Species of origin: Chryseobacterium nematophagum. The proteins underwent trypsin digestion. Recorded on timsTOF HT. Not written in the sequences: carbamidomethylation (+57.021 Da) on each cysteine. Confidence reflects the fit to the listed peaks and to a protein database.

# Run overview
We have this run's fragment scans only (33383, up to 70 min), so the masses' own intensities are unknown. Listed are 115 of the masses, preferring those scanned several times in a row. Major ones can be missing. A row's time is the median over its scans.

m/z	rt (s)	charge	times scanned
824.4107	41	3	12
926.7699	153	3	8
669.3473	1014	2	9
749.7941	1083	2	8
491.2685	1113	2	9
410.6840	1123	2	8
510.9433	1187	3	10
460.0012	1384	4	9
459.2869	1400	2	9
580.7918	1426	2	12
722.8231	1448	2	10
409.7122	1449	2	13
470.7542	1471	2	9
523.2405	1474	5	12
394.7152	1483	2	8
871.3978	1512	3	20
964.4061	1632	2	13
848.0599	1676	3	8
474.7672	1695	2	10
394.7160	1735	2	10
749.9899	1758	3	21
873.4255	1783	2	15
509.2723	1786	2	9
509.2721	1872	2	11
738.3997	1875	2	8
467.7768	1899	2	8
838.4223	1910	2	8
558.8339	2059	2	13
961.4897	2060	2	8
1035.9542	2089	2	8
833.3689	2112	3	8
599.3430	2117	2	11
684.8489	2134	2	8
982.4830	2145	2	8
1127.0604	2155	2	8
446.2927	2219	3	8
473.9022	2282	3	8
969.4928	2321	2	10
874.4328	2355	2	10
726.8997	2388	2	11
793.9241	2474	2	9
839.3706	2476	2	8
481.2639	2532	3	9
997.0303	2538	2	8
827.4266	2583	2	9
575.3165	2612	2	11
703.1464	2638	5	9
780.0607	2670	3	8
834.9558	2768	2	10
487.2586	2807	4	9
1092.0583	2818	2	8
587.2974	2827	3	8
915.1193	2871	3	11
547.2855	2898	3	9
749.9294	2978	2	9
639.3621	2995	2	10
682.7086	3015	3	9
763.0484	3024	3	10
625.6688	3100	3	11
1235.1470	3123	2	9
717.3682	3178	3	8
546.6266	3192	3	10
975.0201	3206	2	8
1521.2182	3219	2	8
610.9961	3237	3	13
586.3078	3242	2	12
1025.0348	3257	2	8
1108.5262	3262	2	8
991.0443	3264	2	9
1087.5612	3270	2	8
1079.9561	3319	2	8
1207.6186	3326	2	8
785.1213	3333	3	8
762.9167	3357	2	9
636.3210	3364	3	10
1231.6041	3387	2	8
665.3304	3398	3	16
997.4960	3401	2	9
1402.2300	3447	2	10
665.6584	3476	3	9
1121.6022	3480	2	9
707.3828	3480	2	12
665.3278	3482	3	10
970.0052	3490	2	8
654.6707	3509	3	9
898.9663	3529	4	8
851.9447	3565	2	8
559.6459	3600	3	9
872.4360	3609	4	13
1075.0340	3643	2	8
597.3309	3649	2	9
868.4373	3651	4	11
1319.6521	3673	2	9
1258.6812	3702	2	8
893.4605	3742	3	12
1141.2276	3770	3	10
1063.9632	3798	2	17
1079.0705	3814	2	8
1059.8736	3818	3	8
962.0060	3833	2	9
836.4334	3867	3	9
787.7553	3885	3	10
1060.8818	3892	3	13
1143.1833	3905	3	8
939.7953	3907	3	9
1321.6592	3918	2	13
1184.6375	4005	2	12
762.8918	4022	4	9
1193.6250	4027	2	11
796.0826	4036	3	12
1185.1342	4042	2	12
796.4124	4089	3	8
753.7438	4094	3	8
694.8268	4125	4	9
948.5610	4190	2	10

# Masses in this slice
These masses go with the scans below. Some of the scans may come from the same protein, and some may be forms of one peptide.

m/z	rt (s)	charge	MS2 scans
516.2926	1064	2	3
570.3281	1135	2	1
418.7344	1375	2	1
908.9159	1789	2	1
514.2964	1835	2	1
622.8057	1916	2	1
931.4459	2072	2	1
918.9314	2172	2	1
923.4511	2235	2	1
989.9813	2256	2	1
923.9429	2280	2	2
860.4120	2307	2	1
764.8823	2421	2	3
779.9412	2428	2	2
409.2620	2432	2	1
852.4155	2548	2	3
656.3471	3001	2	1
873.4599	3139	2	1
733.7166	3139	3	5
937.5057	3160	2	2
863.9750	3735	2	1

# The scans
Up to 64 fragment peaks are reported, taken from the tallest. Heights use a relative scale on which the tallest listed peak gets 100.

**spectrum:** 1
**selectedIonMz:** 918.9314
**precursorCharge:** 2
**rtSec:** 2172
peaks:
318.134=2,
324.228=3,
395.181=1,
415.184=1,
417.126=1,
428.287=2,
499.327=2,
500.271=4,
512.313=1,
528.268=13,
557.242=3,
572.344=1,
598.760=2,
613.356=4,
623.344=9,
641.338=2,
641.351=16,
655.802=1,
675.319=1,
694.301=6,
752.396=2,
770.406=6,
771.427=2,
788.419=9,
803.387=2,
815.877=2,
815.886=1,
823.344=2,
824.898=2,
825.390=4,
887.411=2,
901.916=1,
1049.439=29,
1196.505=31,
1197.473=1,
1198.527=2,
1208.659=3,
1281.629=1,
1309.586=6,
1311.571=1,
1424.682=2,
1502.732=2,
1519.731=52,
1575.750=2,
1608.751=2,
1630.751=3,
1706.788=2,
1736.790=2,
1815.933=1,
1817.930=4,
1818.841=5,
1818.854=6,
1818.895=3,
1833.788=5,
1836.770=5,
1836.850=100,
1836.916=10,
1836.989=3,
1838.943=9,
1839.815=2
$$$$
Matches:
* TSEPLIFPEEHYCSK (very high, 99%)
Protein: Uncharacterized protein (D1632_15610, A0A3M7L888)
Fragment assignments: 557.24 -> y4, 694.30 -> y5 +H, 823.34 -> y6 +E, 1049.44 -> y8 +PE, 1196.51 -> y9 +F, 598.76 -> y9^2, 1309.59 -> y10 +I, 1519.73 -> y12 +PL, 824.90 -> y13^2 +E, 318.13 -> b3 +TSE, 415.18 -> b4 +P, 528.27 -> b5 +L, 641.35 -> b6 +I, 788.42 -> b7 +F, 1630.75 -> y13-18, 815.89 -> y13-18^2, 623.34 -> b6-18, 770.41 -> b7-18, 500.27 -> a5, 613.36 -> a6, 1836.85 -> precursor, 324.23 -> PLI internal

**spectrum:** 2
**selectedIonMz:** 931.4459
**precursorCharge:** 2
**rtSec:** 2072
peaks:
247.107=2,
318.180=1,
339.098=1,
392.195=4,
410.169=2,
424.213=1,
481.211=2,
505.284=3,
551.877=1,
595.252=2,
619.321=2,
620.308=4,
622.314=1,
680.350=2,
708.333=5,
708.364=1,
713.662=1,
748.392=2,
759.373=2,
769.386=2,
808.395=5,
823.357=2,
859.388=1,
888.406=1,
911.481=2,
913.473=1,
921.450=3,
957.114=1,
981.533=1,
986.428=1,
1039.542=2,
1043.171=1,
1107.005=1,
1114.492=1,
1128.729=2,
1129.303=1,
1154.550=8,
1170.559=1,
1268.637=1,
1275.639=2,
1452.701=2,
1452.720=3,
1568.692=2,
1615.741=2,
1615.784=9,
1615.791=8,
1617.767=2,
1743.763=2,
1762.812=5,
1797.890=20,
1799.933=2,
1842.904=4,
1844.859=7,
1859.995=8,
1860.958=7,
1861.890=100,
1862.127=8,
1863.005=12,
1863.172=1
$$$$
Matches:
* VM(+15.99)YANIDQYKDLNMK (very high, 99%)
Protein: Phospholipase (D1632_13000, A0A3M7LAG9)
Fragment assignments: 392.20 -> y3 +NMK, 505.28 -> y4 +L, 620.31 -> y5 +D, 748.39 -> y6 +K, 911.48 -> y7 +Y, 1039.54 -> y8 +Q, 1154.55 -> y9 +D, 1452.72 -> y12 +ANI, 1615.78 -> y13 +Y, 808.40 -> y13^2, 1762.81 -> y14 +M(+15.99), 247.11 -> b2 +VM(+15.99), 410.17 -> b3 +Y, 481.21 -> b4 +A, 595.25 -> b5 +N, 708.33 -> b6 +I, 823.36 -> b7 +D, 1114.49 -> b9 +QY, 1452.70 -> b12-18, 1861.89 -> precursor

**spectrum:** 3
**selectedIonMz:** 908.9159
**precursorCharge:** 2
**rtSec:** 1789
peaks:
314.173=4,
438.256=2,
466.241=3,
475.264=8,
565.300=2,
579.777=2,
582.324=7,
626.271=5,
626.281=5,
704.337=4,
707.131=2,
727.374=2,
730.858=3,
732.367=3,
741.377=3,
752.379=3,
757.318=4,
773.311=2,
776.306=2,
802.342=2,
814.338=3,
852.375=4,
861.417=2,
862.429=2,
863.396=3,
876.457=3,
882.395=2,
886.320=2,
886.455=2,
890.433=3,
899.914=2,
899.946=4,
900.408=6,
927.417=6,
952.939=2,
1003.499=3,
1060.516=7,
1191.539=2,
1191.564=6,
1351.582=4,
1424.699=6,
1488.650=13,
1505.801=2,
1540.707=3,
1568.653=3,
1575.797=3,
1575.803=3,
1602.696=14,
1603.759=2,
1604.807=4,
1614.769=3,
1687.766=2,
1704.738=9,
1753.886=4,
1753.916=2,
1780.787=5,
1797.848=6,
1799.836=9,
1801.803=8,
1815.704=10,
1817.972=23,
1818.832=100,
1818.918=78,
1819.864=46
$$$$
Matches:
* ITNHCMGIWNDTQAR (very high, 99%)
Protein: NADPH dehydrogenase NamA (namA, A0A3M7LBR6)
Fragment assignments: 475.26 -> y4, 704.34 -> y6 +ND, 1003.50 -> y8 +IW, 1060.52 -> y9 +G, 1191.56 -> y10 +M, 1351.58 -> y11 +C, 1488.65 -> y12 +H, 1602.70 -> y13 +N, 852.38 -> y14^2 +T, 466.24 -> b4, 626.27 -> b5 +C, 757.32 -> b6 +M, 814.34 -> b7 +G, 927.42 -> b8 +I, 899.91 -> precursor-18^2, 900.41 -> precursor-17^2

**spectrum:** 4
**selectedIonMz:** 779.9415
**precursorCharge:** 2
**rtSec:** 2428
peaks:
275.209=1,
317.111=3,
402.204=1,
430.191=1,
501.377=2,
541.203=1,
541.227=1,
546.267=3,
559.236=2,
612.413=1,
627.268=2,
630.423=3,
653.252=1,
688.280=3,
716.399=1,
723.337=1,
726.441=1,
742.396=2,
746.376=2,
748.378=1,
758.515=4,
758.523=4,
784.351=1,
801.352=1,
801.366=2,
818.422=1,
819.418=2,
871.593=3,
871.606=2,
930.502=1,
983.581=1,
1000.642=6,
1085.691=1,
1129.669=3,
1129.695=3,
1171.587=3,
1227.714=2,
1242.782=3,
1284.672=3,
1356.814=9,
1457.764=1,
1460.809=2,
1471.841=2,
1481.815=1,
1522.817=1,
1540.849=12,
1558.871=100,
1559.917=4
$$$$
Matches:
* SDNLEEIKELLKK (very high, 99%)
Protein: Uncharacterized protein (D1632_12495, A0A3M7L8U1)
Fragment assignments: 275.21 -> y2 +KK, 501.38 -> y4 +LL, 630.42 -> y5 +E, 758.52 -> y6 +K, 871.59 -> y7 +I, 1000.64 -> y8 +E, 1129.70 -> y9 +E, 1242.78 -> y10 +L, 1356.81 -> y11 +N, 1471.84 -> y12 +D, 317.11 -> b3 +SDN, 430.19 -> b4 +L, 559.24 -> b5 +E, 688.28 -> b6 +E, 801.37 -> b7 +I, 1171.59 -> b10 +KEL, 1284.67 -> b11 +L, 612.41 -> y5-18, 541.23 -> b5-18, 1558.87 -> precursor

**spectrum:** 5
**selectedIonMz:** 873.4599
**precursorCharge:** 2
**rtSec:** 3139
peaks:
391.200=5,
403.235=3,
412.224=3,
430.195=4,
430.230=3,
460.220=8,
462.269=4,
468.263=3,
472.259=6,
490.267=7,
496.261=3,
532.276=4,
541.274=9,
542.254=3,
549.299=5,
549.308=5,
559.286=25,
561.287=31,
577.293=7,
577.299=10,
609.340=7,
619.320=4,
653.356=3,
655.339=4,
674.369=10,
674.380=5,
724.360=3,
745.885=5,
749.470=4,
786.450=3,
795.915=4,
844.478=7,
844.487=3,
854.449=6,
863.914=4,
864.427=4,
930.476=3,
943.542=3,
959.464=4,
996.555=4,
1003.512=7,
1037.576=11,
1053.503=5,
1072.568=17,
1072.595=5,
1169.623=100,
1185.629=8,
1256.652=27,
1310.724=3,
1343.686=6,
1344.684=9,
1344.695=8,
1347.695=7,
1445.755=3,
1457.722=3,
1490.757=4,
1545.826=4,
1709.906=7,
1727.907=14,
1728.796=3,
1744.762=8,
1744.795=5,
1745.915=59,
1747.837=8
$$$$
Matches:
* VGVFSSPPMGLLPQ(+0.98)TSK (high, 95%)
Protein: DUF3324 domain-containing protein (D1632_18080, A0A3M7L871)
Fragment assignments: 561.29 -> y5, 674.37 -> y6 +L, 844.48 -> y8 +GL, 1169.62 -> y11 +PPM, 1256.65 -> y12 +S, 1343.69 -> y13 +S, 1490.76 -> y14 +F, 745.89 -> y14^2, 403.24 -> b4, 490.27 -> b5 +S, 577.30 -> b6 +S, 959.46 -> b10, 1185.63 -> b12 +LL, 472.26 -> b5-18, 559.29 -> b6-18, 462.27 -> a5, 549.30 -> a6, 1745.92 -> precursor, 391.20 -> GVFS internal, 496.26 -> PPMGL internal, 609.34 -> PPMGLL internal, 1344.68 -> y13 M+1, 1344.70 -> y13 M+1

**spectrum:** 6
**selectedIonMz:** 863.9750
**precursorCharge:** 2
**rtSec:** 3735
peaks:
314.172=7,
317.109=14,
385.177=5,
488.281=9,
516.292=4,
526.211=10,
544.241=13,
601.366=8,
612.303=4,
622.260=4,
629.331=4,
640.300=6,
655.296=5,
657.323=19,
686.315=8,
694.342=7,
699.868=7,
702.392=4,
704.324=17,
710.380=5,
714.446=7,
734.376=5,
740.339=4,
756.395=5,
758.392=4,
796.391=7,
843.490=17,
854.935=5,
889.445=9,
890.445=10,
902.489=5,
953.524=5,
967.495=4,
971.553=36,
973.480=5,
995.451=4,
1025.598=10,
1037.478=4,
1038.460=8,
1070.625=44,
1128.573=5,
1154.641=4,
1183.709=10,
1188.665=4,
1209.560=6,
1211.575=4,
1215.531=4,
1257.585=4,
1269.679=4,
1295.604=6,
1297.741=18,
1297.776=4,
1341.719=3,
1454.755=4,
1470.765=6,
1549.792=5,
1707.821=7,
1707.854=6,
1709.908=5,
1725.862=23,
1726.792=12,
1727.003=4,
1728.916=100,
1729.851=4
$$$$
Matches:
* SNDINIVQELLNAGVK (very high, 99%)
Protein: Uncharacterized protein (D1632_12495, A0A3M7L8U1)
Fragment assignments: 488.28 -> y5, 601.37 -> y6 +L, 714.45 -> y7 +L, 843.49 -> y8 +E, 971.55 -> y9 +Q, 1070.63 -> y10 +V, 1183.71 -> y11 +I, 1297.74 -> y12 +N, 317.11 -> b3 +SND, 544.24 -> b5 +IN, 657.32 -> b6 +I, 756.40 -> b7 +V, 953.52 -> y9-18, 640.30 -> b6-17

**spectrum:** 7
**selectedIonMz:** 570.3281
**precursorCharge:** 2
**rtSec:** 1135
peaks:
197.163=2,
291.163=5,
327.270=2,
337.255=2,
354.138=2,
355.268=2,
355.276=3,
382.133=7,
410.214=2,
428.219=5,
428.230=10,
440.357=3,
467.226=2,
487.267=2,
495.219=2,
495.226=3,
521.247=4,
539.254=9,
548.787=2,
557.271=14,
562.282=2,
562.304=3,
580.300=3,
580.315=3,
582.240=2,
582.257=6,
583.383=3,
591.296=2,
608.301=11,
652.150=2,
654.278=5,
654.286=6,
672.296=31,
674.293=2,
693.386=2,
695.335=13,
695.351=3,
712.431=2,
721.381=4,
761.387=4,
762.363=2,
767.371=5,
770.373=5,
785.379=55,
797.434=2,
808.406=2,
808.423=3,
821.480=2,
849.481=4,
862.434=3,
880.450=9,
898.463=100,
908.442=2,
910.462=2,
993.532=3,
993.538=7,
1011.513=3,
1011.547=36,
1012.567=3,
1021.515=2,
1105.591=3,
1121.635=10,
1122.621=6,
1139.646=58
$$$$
Matches:
* KIIIDEHSGK (very high, 99%)
Protein: Zinc ribbon domain protein (D1631_13110, A0A3M7TI79)
Fragment assignments: 291.16 -> y3 +SGK, 428.23 -> y4 +H, 557.27 -> y5 +E, 672.30 -> y6 +D, 785.38 -> y7 +I, 898.46 -> y8 +I, 1011.55 -> y9 +I, 355.27 -> b3 +KII, 583.38 -> b5 +ID, 712.43 -> b6 +E, 849.48 -> b7 +H, 993.54 -> b9 +SG, 410.21 -> y4-18, 539.25 -> y5-18, 654.29 -> y6-18, 767.37 -> y7-18, 880.45 -> y8-18, 337.26 -> b3-18, 327.27 -> a3, 1139.65 -> precursor, 382.13 -> DEH internal, 495.22 -> IDEH internal

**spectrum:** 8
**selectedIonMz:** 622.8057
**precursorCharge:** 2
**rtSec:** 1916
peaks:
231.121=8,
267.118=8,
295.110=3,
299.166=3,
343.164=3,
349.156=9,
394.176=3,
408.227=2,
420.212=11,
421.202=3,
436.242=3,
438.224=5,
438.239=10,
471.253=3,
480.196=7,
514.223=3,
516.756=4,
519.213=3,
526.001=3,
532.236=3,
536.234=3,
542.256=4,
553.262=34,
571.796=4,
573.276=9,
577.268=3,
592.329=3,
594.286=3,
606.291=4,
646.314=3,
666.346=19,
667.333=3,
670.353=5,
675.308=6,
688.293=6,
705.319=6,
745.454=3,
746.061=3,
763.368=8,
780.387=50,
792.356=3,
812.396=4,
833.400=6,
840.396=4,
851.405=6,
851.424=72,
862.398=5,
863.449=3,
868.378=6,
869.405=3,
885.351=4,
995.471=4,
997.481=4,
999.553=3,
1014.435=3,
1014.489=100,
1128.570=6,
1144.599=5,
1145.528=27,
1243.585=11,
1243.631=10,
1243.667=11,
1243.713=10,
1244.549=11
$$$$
Matches:
* VMYANIDQYK (very high, 99%)
Protein: Phospholipase (D1632_13000, A0A3M7LAG9)
Fragment assignments: 438.24 -> y3 +QYK, 553.26 -> y4 +D, 666.35 -> y5 +I, 780.39 -> y6 +N, 851.42 -> y7 +A, 1014.49 -> y8 +Y, 1145.53 -> y9 +M, 573.28 -> y9^2, 394.18 -> b3 +VMY, 536.23 -> y4-17, 763.37 -> y6-17, 675.31 -> b6-17, 267.12 -> MY-28 internal, 295.11 -> MY internal

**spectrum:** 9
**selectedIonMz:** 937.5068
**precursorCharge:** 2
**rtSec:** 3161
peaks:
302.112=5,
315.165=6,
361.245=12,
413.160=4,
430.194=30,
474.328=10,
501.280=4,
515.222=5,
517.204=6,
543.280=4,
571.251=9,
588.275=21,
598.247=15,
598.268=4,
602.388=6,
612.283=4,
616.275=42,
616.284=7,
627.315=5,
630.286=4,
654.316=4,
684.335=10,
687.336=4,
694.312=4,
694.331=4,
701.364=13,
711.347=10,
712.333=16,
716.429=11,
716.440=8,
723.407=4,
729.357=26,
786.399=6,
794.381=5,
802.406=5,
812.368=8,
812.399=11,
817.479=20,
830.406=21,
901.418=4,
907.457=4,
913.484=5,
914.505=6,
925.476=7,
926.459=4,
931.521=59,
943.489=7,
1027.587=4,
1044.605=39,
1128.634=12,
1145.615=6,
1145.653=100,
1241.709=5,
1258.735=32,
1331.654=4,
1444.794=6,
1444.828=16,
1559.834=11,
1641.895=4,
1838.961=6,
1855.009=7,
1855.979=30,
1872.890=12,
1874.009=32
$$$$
Matches:
* TNVDWITLNTNQLTLK (very high, 99%)
Protein: DUF3324 domain-containing protein (D1632_18080, A0A3M7L871)
Fragment assignments: 361.25 -> y3 +TLK, 474.33 -> y4 +L, 602.39 -> y5 +Q, 716.43 -> y6 +N, 817.48 -> y7 +T, 931.52 -> y8 +N, 1044.61 -> y9 +L, 1145.65 -> y10 +T, 1258.74 -> y11 +I, 1444.83 -> y12 +W, 1559.83 -> y13 +D, 315.17 -> b3 +TNV, 430.19 -> b4 +D, 616.28 -> b5 +W, 729.36 -> b6 +I, 830.41 -> b7 +T, 943.49 -> b8 +L, 1027.59 -> y9-17, 1128.63 -> y10-17, 1241.71 -> y11-17, 1641.90 -> y14-17, 598.27 -> b5-18, 711.35 -> b6-18, 712.33 -> b6-17, 812.40 -> b7-18, 925.48 -> b8-18, 926.46 -> b8-17, 588.28 -> a5, 701.36 -> a6, 802.41 -> a7, 1874.01 -> precursor, 302.11 -> DW internal, 515.22 -> NVDW internal

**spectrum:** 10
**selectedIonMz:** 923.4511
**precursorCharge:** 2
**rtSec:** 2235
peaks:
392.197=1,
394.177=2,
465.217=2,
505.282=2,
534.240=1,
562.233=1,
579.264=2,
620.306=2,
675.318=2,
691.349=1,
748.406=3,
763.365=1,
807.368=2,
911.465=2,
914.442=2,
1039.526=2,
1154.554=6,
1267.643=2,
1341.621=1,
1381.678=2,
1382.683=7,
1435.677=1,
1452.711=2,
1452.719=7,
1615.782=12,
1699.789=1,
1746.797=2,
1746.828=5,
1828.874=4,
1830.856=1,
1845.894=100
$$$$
Against scan 2, the neutral mass is about 15.99 Da lighter. Recurring here: that scan's y4, y5, y6, y7, y8, y9, y12 and y13. Moved by the same mass: scan 2's b3 to 394.18, b4 to 465.22, b5 to 579.26, b7 to 807.37, y14 to 1746.83.
Matches:
* VMYANIDQYKDLNMK (very high, 99%)
Protein: Phospholipase (D1632_13000, A0A3M7LAG9)
Fragment assignments: 392.20 -> y3 +NMK, 505.28 -> y4 +L, 620.31 -> y5 +D, 748.41 -> y6 +K, 911.47 -> y7 +Y, 1039.53 -> y8 +Q, 1154.55 -> y9 +D, 1267.64 -> y10 +I, 1381.68 -> y11 +N, 691.35 -> y11^2, 1452.72 -> y12 +A, 1615.78 -> y13 +Y, 1746.83 -> y14 +M, 394.18 -> b3 +VMY, 465.22 -> b4 +A, 579.26 -> b5 +N, 807.37 -> b7 +ID, 1341.62 -> b11, 1699.79 -> b14 +LNM, 1435.68 -> y12-17, 562.23 -> b5-17, 675.32 -> b6-17, 914.44 -> precursor-18^2, 1845.89 -> precursor

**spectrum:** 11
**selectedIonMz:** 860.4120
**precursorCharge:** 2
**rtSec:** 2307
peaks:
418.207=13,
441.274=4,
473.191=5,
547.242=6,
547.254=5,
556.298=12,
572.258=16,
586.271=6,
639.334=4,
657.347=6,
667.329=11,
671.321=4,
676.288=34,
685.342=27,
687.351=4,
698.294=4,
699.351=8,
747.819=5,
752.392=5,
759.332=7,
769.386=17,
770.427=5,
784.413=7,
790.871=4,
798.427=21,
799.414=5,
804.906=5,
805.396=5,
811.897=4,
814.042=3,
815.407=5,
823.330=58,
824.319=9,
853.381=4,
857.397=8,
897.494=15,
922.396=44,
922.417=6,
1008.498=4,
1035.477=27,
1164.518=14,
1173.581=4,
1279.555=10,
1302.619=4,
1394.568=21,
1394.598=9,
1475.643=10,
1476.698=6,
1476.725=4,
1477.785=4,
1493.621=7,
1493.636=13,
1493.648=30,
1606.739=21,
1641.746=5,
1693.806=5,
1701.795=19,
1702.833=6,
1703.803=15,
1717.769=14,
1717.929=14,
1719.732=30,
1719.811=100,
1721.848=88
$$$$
Matches:
* ILVDDELVM(+15.99)EENER (very high, 99%)
Protein: Zinc ribbon domain protein (D1631_13110, A0A3M7TI79)
Fragment assignments: 418.21 -> y3 +NER, 547.24 -> y4 +E, 676.29 -> y5 +E, 823.33 -> y6 +M(+15.99), 922.40 -> y7 +V, 1035.48 -> y8 +L, 1164.52 -> y9 +E, 1279.56 -> y10 +D, 1394.57 -> y11 +D, 1493.65 -> y12 +V, 1606.74 -> y13 +L, 441.27 -> b4, 556.30 -> b5 +D, 685.34 -> b6 +E, 798.43 -> b7 +L, 897.49 -> b8 +V, 1173.58 -> b10 +M(+15.99)E, 1302.62 -> b11 +E, 759.33 -> y6-64, 1475.64 -> y12-18, 667.33 -> b6-18, 657.35 -> a6, 770.43 -> a7, 1719.81 -> precursor, 473.19 -> DDEL internal

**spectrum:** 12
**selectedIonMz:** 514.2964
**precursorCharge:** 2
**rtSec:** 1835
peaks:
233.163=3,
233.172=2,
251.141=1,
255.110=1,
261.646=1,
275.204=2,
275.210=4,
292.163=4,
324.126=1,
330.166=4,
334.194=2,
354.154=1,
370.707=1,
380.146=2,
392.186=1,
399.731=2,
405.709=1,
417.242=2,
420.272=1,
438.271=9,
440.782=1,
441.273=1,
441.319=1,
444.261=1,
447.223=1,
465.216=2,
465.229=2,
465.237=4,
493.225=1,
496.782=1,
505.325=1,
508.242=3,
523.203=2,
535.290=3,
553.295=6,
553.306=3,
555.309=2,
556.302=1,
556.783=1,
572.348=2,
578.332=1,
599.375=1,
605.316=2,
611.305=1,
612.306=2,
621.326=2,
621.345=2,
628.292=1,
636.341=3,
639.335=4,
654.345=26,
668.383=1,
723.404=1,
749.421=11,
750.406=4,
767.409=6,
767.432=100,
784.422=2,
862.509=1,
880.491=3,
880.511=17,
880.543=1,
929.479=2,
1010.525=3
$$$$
Matches:
* FLLTDYKK (very high, 99%)
Protein: Uncharacterized protein (D1632_15610, A0A3M7L888)
Fragment assignments: 275.21 -> y2 +KK, 438.27 -> y3 +Y, 553.30 -> y4 +D, 654.35 -> y5 +T, 767.43 -> y6 +L, 880.51 -> y7 +L, 535.29 -> y4-18, 636.34 -> y5-18, 749.42 -> y6-18, 750.41 -> y6-17, 862.51 -> y7-18, 233.16 -> a2, 292.16 -> YK internal, 330.17 -> LTD internal, 380.15 -> TDY internal, 493.23 -> LTDY internal, 508.24 -> TDYK internal

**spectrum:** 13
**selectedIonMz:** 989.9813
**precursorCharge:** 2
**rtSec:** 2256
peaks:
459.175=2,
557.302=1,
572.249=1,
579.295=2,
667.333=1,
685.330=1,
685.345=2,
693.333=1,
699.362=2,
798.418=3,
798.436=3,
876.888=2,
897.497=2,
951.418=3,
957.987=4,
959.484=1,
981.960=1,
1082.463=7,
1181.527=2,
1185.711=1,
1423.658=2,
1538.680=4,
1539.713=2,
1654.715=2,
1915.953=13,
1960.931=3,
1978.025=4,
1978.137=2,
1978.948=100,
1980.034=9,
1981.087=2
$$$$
Relative to scan 11, this peptide measures about 259.14 Da heavier. Recurring here: scan 11's b6, b7 and b8. Shifted by that mass: that scan's y6 to 1082.46 (y8 here), y7 to 1181.53 (y9 here), y9 to 1423.66 (y11 here), y10 to 1538.68 (y12 here).
Matches:
* ILVDDELVMEENERM(+15.99)K (very high, 99%)
Protein: Zinc ribbon domain protein (D1631_13110, A0A3M7TI79)
Fragment assignments: 579.30 -> y4, 693.33 -> y5 +N, 951.42 -> y7 +EE, 1082.46 -> y8 +M, 1181.53 -> y9 +V, 1423.66 -> y11 +EL, 1538.68 -> y12 +D, 876.89 -> y14^2 +VD, 685.35 -> b6, 798.42 -> b7 +L, 897.50 -> b8 +V, 667.33 -> b6-18, 1978.95 -> precursor

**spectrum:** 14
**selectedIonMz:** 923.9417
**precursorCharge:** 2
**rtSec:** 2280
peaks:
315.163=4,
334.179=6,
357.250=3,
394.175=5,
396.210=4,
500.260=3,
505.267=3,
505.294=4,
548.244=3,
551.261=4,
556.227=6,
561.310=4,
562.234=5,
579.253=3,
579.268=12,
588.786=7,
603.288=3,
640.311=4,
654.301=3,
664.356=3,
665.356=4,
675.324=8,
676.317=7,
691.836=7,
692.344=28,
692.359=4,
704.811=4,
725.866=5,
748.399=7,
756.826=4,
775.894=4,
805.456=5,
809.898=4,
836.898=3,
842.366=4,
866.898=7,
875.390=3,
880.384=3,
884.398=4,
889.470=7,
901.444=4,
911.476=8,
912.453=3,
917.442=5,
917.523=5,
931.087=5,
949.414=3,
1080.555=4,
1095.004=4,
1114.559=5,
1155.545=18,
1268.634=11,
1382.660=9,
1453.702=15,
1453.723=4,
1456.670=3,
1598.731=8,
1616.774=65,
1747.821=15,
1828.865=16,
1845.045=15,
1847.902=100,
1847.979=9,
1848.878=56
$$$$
Relative to scan 10, the neutral mass is about 0.98 Da heavier. The peaks in common include that scan's b3, b5, y6 and y7. Moved by the same mass, divided by the ion's charge: that scan's y9 to 1155.55, y10 to 1268.63, y11 to 1382.66, y11^2 to 691.84, y12 to 1453.70.
Matches:
* VMYANIDQ(+0.98)YKDLNMK (low, 60%)
Protein: Phospholipase (D1632_13000, A0A3M7LAG9), if the peptide is right
Fragment assignments: 748.40 -> y6, 911.48 -> y7 +Y, 1155.55 -> y9 +DQ(+0.98), 1268.63 -> y10 +I, 1382.66 -> y11 +N, 691.84 -> y11^2, 1453.70 -> y12 +A, 1616.77 -> y13 +Y, 1747.82 -> y14 +M, 394.18 -> b3 +VMY, 579.25 -> b5 +AN, 692.34 -> b6 +I, 603.29 -> y5-17, 1598.73 -> y13-18, 562.23 -> b5-17, 675.32 -> b6-17, 842.37 -> b14-17^2

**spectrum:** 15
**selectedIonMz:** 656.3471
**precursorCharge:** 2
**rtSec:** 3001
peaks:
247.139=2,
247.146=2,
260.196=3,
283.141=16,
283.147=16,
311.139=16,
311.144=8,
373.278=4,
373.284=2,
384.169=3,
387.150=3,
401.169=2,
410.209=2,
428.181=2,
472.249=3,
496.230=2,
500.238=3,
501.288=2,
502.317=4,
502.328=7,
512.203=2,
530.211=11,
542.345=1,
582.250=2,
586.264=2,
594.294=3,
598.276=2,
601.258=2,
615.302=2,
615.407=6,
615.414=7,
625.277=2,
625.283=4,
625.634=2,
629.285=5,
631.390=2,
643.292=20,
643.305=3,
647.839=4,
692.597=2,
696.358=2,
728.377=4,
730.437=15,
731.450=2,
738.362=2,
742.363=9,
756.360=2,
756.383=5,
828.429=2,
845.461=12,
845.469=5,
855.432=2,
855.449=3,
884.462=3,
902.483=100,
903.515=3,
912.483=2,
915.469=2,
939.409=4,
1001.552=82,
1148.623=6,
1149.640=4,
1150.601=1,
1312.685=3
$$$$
Matches:
* YFVGDDLELLK (very high, 99%)
Protein: Uncharacterized protein (D1632_15610, A0A3M7L888)
Fragment assignments: 260.20 -> y2 +LK, 373.28 -> y3 +L, 502.33 -> y4 +E, 615.41 -> y5 +L, 730.44 -> y6 +D, 845.46 -> y7 +D, 902.48 -> y8 +G, 1001.55 -> y9 +V, 501.29 -> y9^2, 1148.62 -> y10 +F, 311.14 -> b2 +YF, 410.21 -> b3 +V, 582.25 -> b5 +GD, 939.41 -> b8 +DLE, 828.43 -> y7-17, 884.46 -> y8-18, 283.15 -> a2, 647.84 -> precursor-17^2, 247.15 -> FV internal, 387.15 -> VGDD internal, 401.17 -> GDDL internal

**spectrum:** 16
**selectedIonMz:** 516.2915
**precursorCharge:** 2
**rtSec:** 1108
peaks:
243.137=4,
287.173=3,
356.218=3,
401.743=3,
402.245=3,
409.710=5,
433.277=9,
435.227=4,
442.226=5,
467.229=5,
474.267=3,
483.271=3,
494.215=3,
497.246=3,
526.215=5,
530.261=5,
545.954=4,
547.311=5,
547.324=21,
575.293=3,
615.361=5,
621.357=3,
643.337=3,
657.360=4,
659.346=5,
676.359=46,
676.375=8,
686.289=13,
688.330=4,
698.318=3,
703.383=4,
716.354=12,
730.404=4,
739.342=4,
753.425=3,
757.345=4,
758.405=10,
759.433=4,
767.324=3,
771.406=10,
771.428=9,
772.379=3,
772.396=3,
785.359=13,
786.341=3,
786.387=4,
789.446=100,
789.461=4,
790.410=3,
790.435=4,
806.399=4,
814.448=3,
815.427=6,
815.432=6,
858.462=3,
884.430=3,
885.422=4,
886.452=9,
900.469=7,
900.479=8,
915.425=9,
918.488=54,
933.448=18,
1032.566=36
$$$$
Matches:
* IEIENTGKK (very high, 99%)
Protein: DUF3324 domain-containing protein (D1632_18080, A0A3M7L871)
Fragment assignments: 433.28 -> y4, 547.32 -> y5 +N, 676.36 -> y6 +E, 789.45 -> y7 +I, 918.49 -> y8 +E, 243.14 -> b2 +IE, 356.22 -> b3 +I, 771.43 -> y7-18, 900.48 -> y8-18, 287.17 -> TGK internal
Probable co-eluting peptide: SGQHFEVVK [z=2] - 621.36 -> y5, 686.29 -> b6, 785.36 -> b7, 884.43 -> b8

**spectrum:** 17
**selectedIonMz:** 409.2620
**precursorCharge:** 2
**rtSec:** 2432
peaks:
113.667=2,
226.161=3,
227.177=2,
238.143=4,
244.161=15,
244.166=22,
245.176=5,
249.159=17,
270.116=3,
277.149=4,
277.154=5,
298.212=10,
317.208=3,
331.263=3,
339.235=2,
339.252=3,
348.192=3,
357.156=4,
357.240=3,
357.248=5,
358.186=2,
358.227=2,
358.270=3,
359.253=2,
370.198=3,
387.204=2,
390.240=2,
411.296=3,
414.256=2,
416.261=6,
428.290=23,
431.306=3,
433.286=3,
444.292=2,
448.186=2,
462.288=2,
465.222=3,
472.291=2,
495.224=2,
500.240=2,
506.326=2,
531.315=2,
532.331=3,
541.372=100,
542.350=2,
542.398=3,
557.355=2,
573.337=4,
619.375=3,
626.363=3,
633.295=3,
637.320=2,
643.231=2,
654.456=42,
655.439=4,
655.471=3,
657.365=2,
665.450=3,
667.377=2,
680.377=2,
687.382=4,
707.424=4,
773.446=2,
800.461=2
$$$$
Matches:
* YLIALPK (very high, 99%)
Protein: Uncharacterized protein (D1632_15610, A0A3M7L888)
Fragment assignments: 244.17 -> y2 +PK, 357.25 -> y3 +L, 428.29 -> y4 +A, 541.37 -> y5 +I, 654.46 -> y6 +L, 277.15 -> b2 +YL, 390.24 -> b3 +I, 249.16 -> a2, 227.18 -> LI internal, 298.21 -> LIA internal, 411.30 -> LIAL internal

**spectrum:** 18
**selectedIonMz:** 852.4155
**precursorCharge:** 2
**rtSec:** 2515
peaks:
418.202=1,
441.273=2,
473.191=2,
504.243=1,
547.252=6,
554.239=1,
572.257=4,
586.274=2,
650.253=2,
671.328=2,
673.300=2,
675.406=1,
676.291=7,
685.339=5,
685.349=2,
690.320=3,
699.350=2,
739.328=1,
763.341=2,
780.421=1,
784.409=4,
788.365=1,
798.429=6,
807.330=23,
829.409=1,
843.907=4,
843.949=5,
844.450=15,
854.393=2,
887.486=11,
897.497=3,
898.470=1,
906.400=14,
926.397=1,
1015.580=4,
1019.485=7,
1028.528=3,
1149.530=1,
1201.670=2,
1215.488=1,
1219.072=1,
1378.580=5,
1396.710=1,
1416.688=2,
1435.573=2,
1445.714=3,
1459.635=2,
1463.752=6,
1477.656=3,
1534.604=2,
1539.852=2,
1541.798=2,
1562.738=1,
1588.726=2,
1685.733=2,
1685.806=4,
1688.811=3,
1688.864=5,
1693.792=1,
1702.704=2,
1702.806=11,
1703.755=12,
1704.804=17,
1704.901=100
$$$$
Relative to scan 11, the neutral mass is about 15.99 Da lighter. Shared peaks include scan 11's b4, b6, b7, b8, y3, y4 and y5. Shifted by that mass: scan 11's y6 to 807.33, y7 to 906.40, y8 to 1019.49, y11 to 1378.58, y12 to 1477.66.
Matches:
* ILVDDELVMEENER (very high, 99%)
Protein: Zinc ribbon domain protein (D1631_13110, A0A3M7TI79)
Fragment assignments: 418.20 -> y3 +NER, 547.25 -> y4 +E, 676.29 -> y5 +E, 807.33 -> y6 +M, 906.40 -> y7 +V, 1019.49 -> y8 +L, 1378.58 -> y11 +DDE, 1477.66 -> y12 +V, 739.33 -> y12^2, 441.27 -> b4, 685.34 -> b6 +DE, 798.43 -> b7 +L, 897.50 -> b8 +V, 1028.53 -> b9 +M, 1459.64 -> y12-18, 780.42 -> b7-18, 843.91 -> precursor-17^2, 473.19 -> DDEL internal

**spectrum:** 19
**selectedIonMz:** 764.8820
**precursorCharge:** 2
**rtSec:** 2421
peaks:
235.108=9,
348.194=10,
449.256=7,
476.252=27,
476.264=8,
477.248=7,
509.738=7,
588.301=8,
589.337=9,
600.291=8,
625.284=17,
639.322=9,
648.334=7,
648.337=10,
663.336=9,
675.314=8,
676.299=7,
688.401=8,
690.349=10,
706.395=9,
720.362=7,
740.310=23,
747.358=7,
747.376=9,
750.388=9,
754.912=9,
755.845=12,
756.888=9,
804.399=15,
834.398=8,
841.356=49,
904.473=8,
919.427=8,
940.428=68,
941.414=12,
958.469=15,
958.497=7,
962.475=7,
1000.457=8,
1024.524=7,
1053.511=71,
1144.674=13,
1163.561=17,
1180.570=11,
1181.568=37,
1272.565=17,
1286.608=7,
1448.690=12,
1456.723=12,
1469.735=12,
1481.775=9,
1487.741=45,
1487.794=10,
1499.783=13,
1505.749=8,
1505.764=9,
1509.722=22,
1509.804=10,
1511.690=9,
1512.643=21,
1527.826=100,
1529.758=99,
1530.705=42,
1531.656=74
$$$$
Matches:
* YAIQIVTDYDAEK (very high, 99%)
Protein: DUF3324 domain-containing protein (D1632_18080, A0A3M7L871)
Fragment assignments: 625.28 -> y5, 740.31 -> y6 +D, 841.36 -> y7 +T, 940.43 -> y8 +V, 1053.51 -> y9 +I, 1181.57 -> y10 +Q, 235.11 -> b2 +YA, 348.19 -> b3 +I, 476.25 -> b4 +Q, 589.34 -> b5 +I, 688.40 -> b6 +V, 904.47 -> b8 +TD, 1163.56 -> y10-18, 639.32 -> y11-17^2

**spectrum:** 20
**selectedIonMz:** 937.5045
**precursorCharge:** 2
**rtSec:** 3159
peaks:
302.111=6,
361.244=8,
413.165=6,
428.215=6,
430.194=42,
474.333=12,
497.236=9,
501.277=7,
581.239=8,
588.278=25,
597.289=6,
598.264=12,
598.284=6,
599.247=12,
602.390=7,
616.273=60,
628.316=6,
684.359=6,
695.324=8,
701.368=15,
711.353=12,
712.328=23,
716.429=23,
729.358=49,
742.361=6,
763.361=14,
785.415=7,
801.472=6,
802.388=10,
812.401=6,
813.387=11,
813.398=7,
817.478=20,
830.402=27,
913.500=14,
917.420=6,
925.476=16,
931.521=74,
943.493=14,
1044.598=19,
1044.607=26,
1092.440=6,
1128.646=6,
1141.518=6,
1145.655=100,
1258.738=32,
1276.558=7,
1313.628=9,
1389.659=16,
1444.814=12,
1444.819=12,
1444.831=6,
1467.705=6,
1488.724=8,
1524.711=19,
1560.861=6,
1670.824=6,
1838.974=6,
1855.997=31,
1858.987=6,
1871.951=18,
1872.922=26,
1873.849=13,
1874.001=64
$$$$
Same precursor as scan 9 and at about the same time. Shared peaks include scan 9's y5, y6, y7, y8, y9, y10, y11 and y12.
Matches:
* TNVDWITLNTNQLTLK (very high, 99%)
Protein: DUF3324 domain-containing protein (D1632_18080, A0A3M7L871)
Fragment assignments: 361.24 -> y3 +TLK, 474.33 -> y4 +L, 602.39 -> y5 +Q, 716.43 -> y6 +N, 817.48 -> y7 +T, 931.52 -> y8 +N, 1044.61 -> y9 +L, 1145.66 -> y10 +T, 1258.74 -> y11 +I, 1444.81 -> y12 +W, 430.19 -> b4, 616.27 -> b5 +W, 729.36 -> b6 +I, 830.40 -> b7 +T, 943.49 -> b8 +L, 413.17 -> b4-17, 598.26 -> b5-18, 599.25 -> b5-17, 711.35 -> b6-18, 712.33 -> b6-17, 812.40 -> b7-18, 925.48 -> b8-18, 588.28 -> a5, 701.37 -> a6, 1874.00 -> precursor

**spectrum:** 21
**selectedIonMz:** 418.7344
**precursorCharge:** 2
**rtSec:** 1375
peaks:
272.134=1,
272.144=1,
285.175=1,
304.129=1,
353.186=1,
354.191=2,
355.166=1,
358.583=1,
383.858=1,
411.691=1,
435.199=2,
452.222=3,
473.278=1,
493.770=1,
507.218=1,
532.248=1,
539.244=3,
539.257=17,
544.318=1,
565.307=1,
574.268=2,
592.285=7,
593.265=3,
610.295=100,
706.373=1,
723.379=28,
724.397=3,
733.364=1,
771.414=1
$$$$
Matches:
* LLASYNR (very high, 99%)
Protein: Zinc ribbon domain protein (D1631_13110, A0A3M7TI79)
Fragment assignments: 452.22 -> y3 +YNR, 539.26 -> y4 +S, 610.30 -> y5 +A, 723.38 -> y6 +L, 272.13 -> y2-17, 435.20 -> y3-17, 592.29 -> y5-18, 593.27 -> y5-17, 353.19 -> y6-18^2

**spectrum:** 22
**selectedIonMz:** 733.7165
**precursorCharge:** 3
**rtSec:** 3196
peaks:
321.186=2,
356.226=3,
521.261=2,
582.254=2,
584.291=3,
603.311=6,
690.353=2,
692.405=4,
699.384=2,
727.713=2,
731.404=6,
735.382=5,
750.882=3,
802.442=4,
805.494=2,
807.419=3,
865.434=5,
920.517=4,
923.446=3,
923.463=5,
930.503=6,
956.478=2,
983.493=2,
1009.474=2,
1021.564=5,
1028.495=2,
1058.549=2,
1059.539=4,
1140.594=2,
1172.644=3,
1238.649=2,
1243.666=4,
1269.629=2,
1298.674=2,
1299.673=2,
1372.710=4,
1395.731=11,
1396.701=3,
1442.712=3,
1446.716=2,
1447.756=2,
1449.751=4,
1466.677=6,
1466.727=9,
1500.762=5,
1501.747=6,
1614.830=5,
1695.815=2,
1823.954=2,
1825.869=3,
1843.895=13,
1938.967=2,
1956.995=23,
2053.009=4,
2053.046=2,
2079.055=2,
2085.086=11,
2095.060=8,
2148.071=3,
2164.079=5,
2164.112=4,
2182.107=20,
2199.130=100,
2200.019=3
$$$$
Matches: not identified
Several fragments fit a peptide of similar m/z: APNYTDISIFLGR [z=2] - 692.41 -> y6, 805.49 -> y7, 920.52 -> y8, 1021.56 -> y9, 1298.67 -> y11, 1395.73 -> y12

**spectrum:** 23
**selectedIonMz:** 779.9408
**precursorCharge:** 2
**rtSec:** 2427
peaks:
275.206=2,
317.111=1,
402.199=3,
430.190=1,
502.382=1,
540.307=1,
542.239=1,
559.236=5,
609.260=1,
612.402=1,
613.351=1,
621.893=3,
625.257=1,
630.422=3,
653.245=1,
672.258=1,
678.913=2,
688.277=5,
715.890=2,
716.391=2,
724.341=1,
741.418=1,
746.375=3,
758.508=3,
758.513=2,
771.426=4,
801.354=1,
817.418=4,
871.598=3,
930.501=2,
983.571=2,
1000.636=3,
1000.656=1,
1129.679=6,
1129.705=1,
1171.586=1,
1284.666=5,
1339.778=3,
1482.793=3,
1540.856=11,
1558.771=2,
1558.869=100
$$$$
The same precursor as scan 4 and at about the same time. Shared peaks include scan 4's b10, b11, y2, y5, y6, y7, y8 and y9.
Matches:
* SDNLEEIKELLKK (very high, 99%)
Protein: Uncharacterized protein (D1632_12495, A0A3M7L8U1)
Fragment assignments: 275.21 -> y2 +KK, 630.42 -> y5 +ELL, 758.51 -> y6 +K, 871.60 -> y7 +I, 1000.64 -> y8 +E, 1129.68 -> y9 +E, 621.89 -> y10^2 +L, 678.91 -> y11^2 +N, 317.11 -> b3 +SDN, 430.19 -> b4 +L, 559.24 -> b5 +E, 688.28 -> b6 +E, 801.35 -> b7 +I, 1171.59 -> b10 +KEL, 1284.67 -> b11 +L, 612.40 -> y5-18, 1339.78 -> y11-17, 402.20 -> a4, 771.43 -> precursor-17^2, 1558.87 -> precursor

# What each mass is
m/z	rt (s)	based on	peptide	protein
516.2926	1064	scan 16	IEIENTGKK	DUF3324 domain-containing protein (A0A3M7L871)
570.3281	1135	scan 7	KIIIDEHSGK	Zinc ribbon domain protein (A0A3M7TI79)
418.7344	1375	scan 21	LLASYNR	Zinc ribbon domain protein (A0A3M7TI79)
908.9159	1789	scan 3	ITNHCMGIWNDTQAR	namA
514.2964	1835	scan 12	FLLTDYKK	Uncharacterized protein (A0A3M7L888)
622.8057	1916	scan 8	VMYANIDQYK	Phospholipase (A0A3M7LAG9)
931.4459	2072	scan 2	VM(+15.99)YANIDQYKDLNMK	Phospholipase (A0A3M7LAG9)
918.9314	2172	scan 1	TSEPLIFPEEHYCSK	Uncharacterized protein (A0A3M7L888)
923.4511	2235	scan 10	VMYANIDQYKDLNMK	Phospholipase (A0A3M7LAG9)
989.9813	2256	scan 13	ILVDDELVMEENERM(+15.99)K	Zinc ribbon domain protein (A0A3M7TI79)
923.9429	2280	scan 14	VMYANIDQ(+0.98)YKDLNMK (uncertain)	Phospholipase (A0A3M7LAG9), if the peptide is right
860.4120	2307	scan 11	ILVDDELVM(+15.99)EENER	Zinc ribbon domain protein (A0A3M7TI79)
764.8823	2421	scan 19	YAIQIVTDYDAEK	DUF3324 domain-containing protein (A0A3M7L871)
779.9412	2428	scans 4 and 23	SDNLEEIKELLKK	Uncharacterized protein (A0A3M7L8U1)
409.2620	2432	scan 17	YLIALPK	Uncharacterized protein (A0A3M7L888)
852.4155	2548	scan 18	ILVDDELVMEENER	Zinc ribbon domain protein (A0A3M7TI79)
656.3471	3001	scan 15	YFVGDDLELLK	Uncharacterized protein (A0A3M7L888)
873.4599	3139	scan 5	VGVFSSPPMGLLPQ(+0.98)TSK	DUF3324 domain-containing protein (A0A3M7L871)
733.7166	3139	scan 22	unknown	-
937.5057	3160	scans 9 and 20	TNVDWITLNTNQLTLK	DUF3324 domain-containing protein (A0A3M7L871)
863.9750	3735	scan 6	SNDINIVQELLNAGVK	Uncharacterized protein (A0A3M7L8U1)

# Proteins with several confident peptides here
- Scans 1, 12, 15 and 17: 4 peptides of Uncharacterized protein (D1632_15610, A0A3M7L888). These scans cover residues 29-39, 42-48, 91-98 and 134-148 of its 273 residues.
- Scans 2, 8 and 10: 2 peptides of Phospholipase (D1632_13000, A0A3M7LAG9). These scans cover residues 159-173 of its 235 residues. Scan 14 may belong here too.
- Scans 4, 6 and 23: 2 peptides of Uncharacterized protein (D1632_12495, A0A3M7L8U1). These scans cover residues 56-68 and 126-141 of its 328 residues.
- Scans 5, 9, 16, 19 and 20: 4 peptides of DUF3324 domain-containing protein (D1632_18080, A0A3M7L871). These scans cover residues 44-52, 82-97, 149-161 and 211-227 of its 266 residues.
- Scans 7, 11, 13, 18 and 21: 4 peptides of Zinc ribbon domain protein (D1631_13110, A0A3M7TI79). These scans cover residues 183-189 and 228-253 of its 258 residues.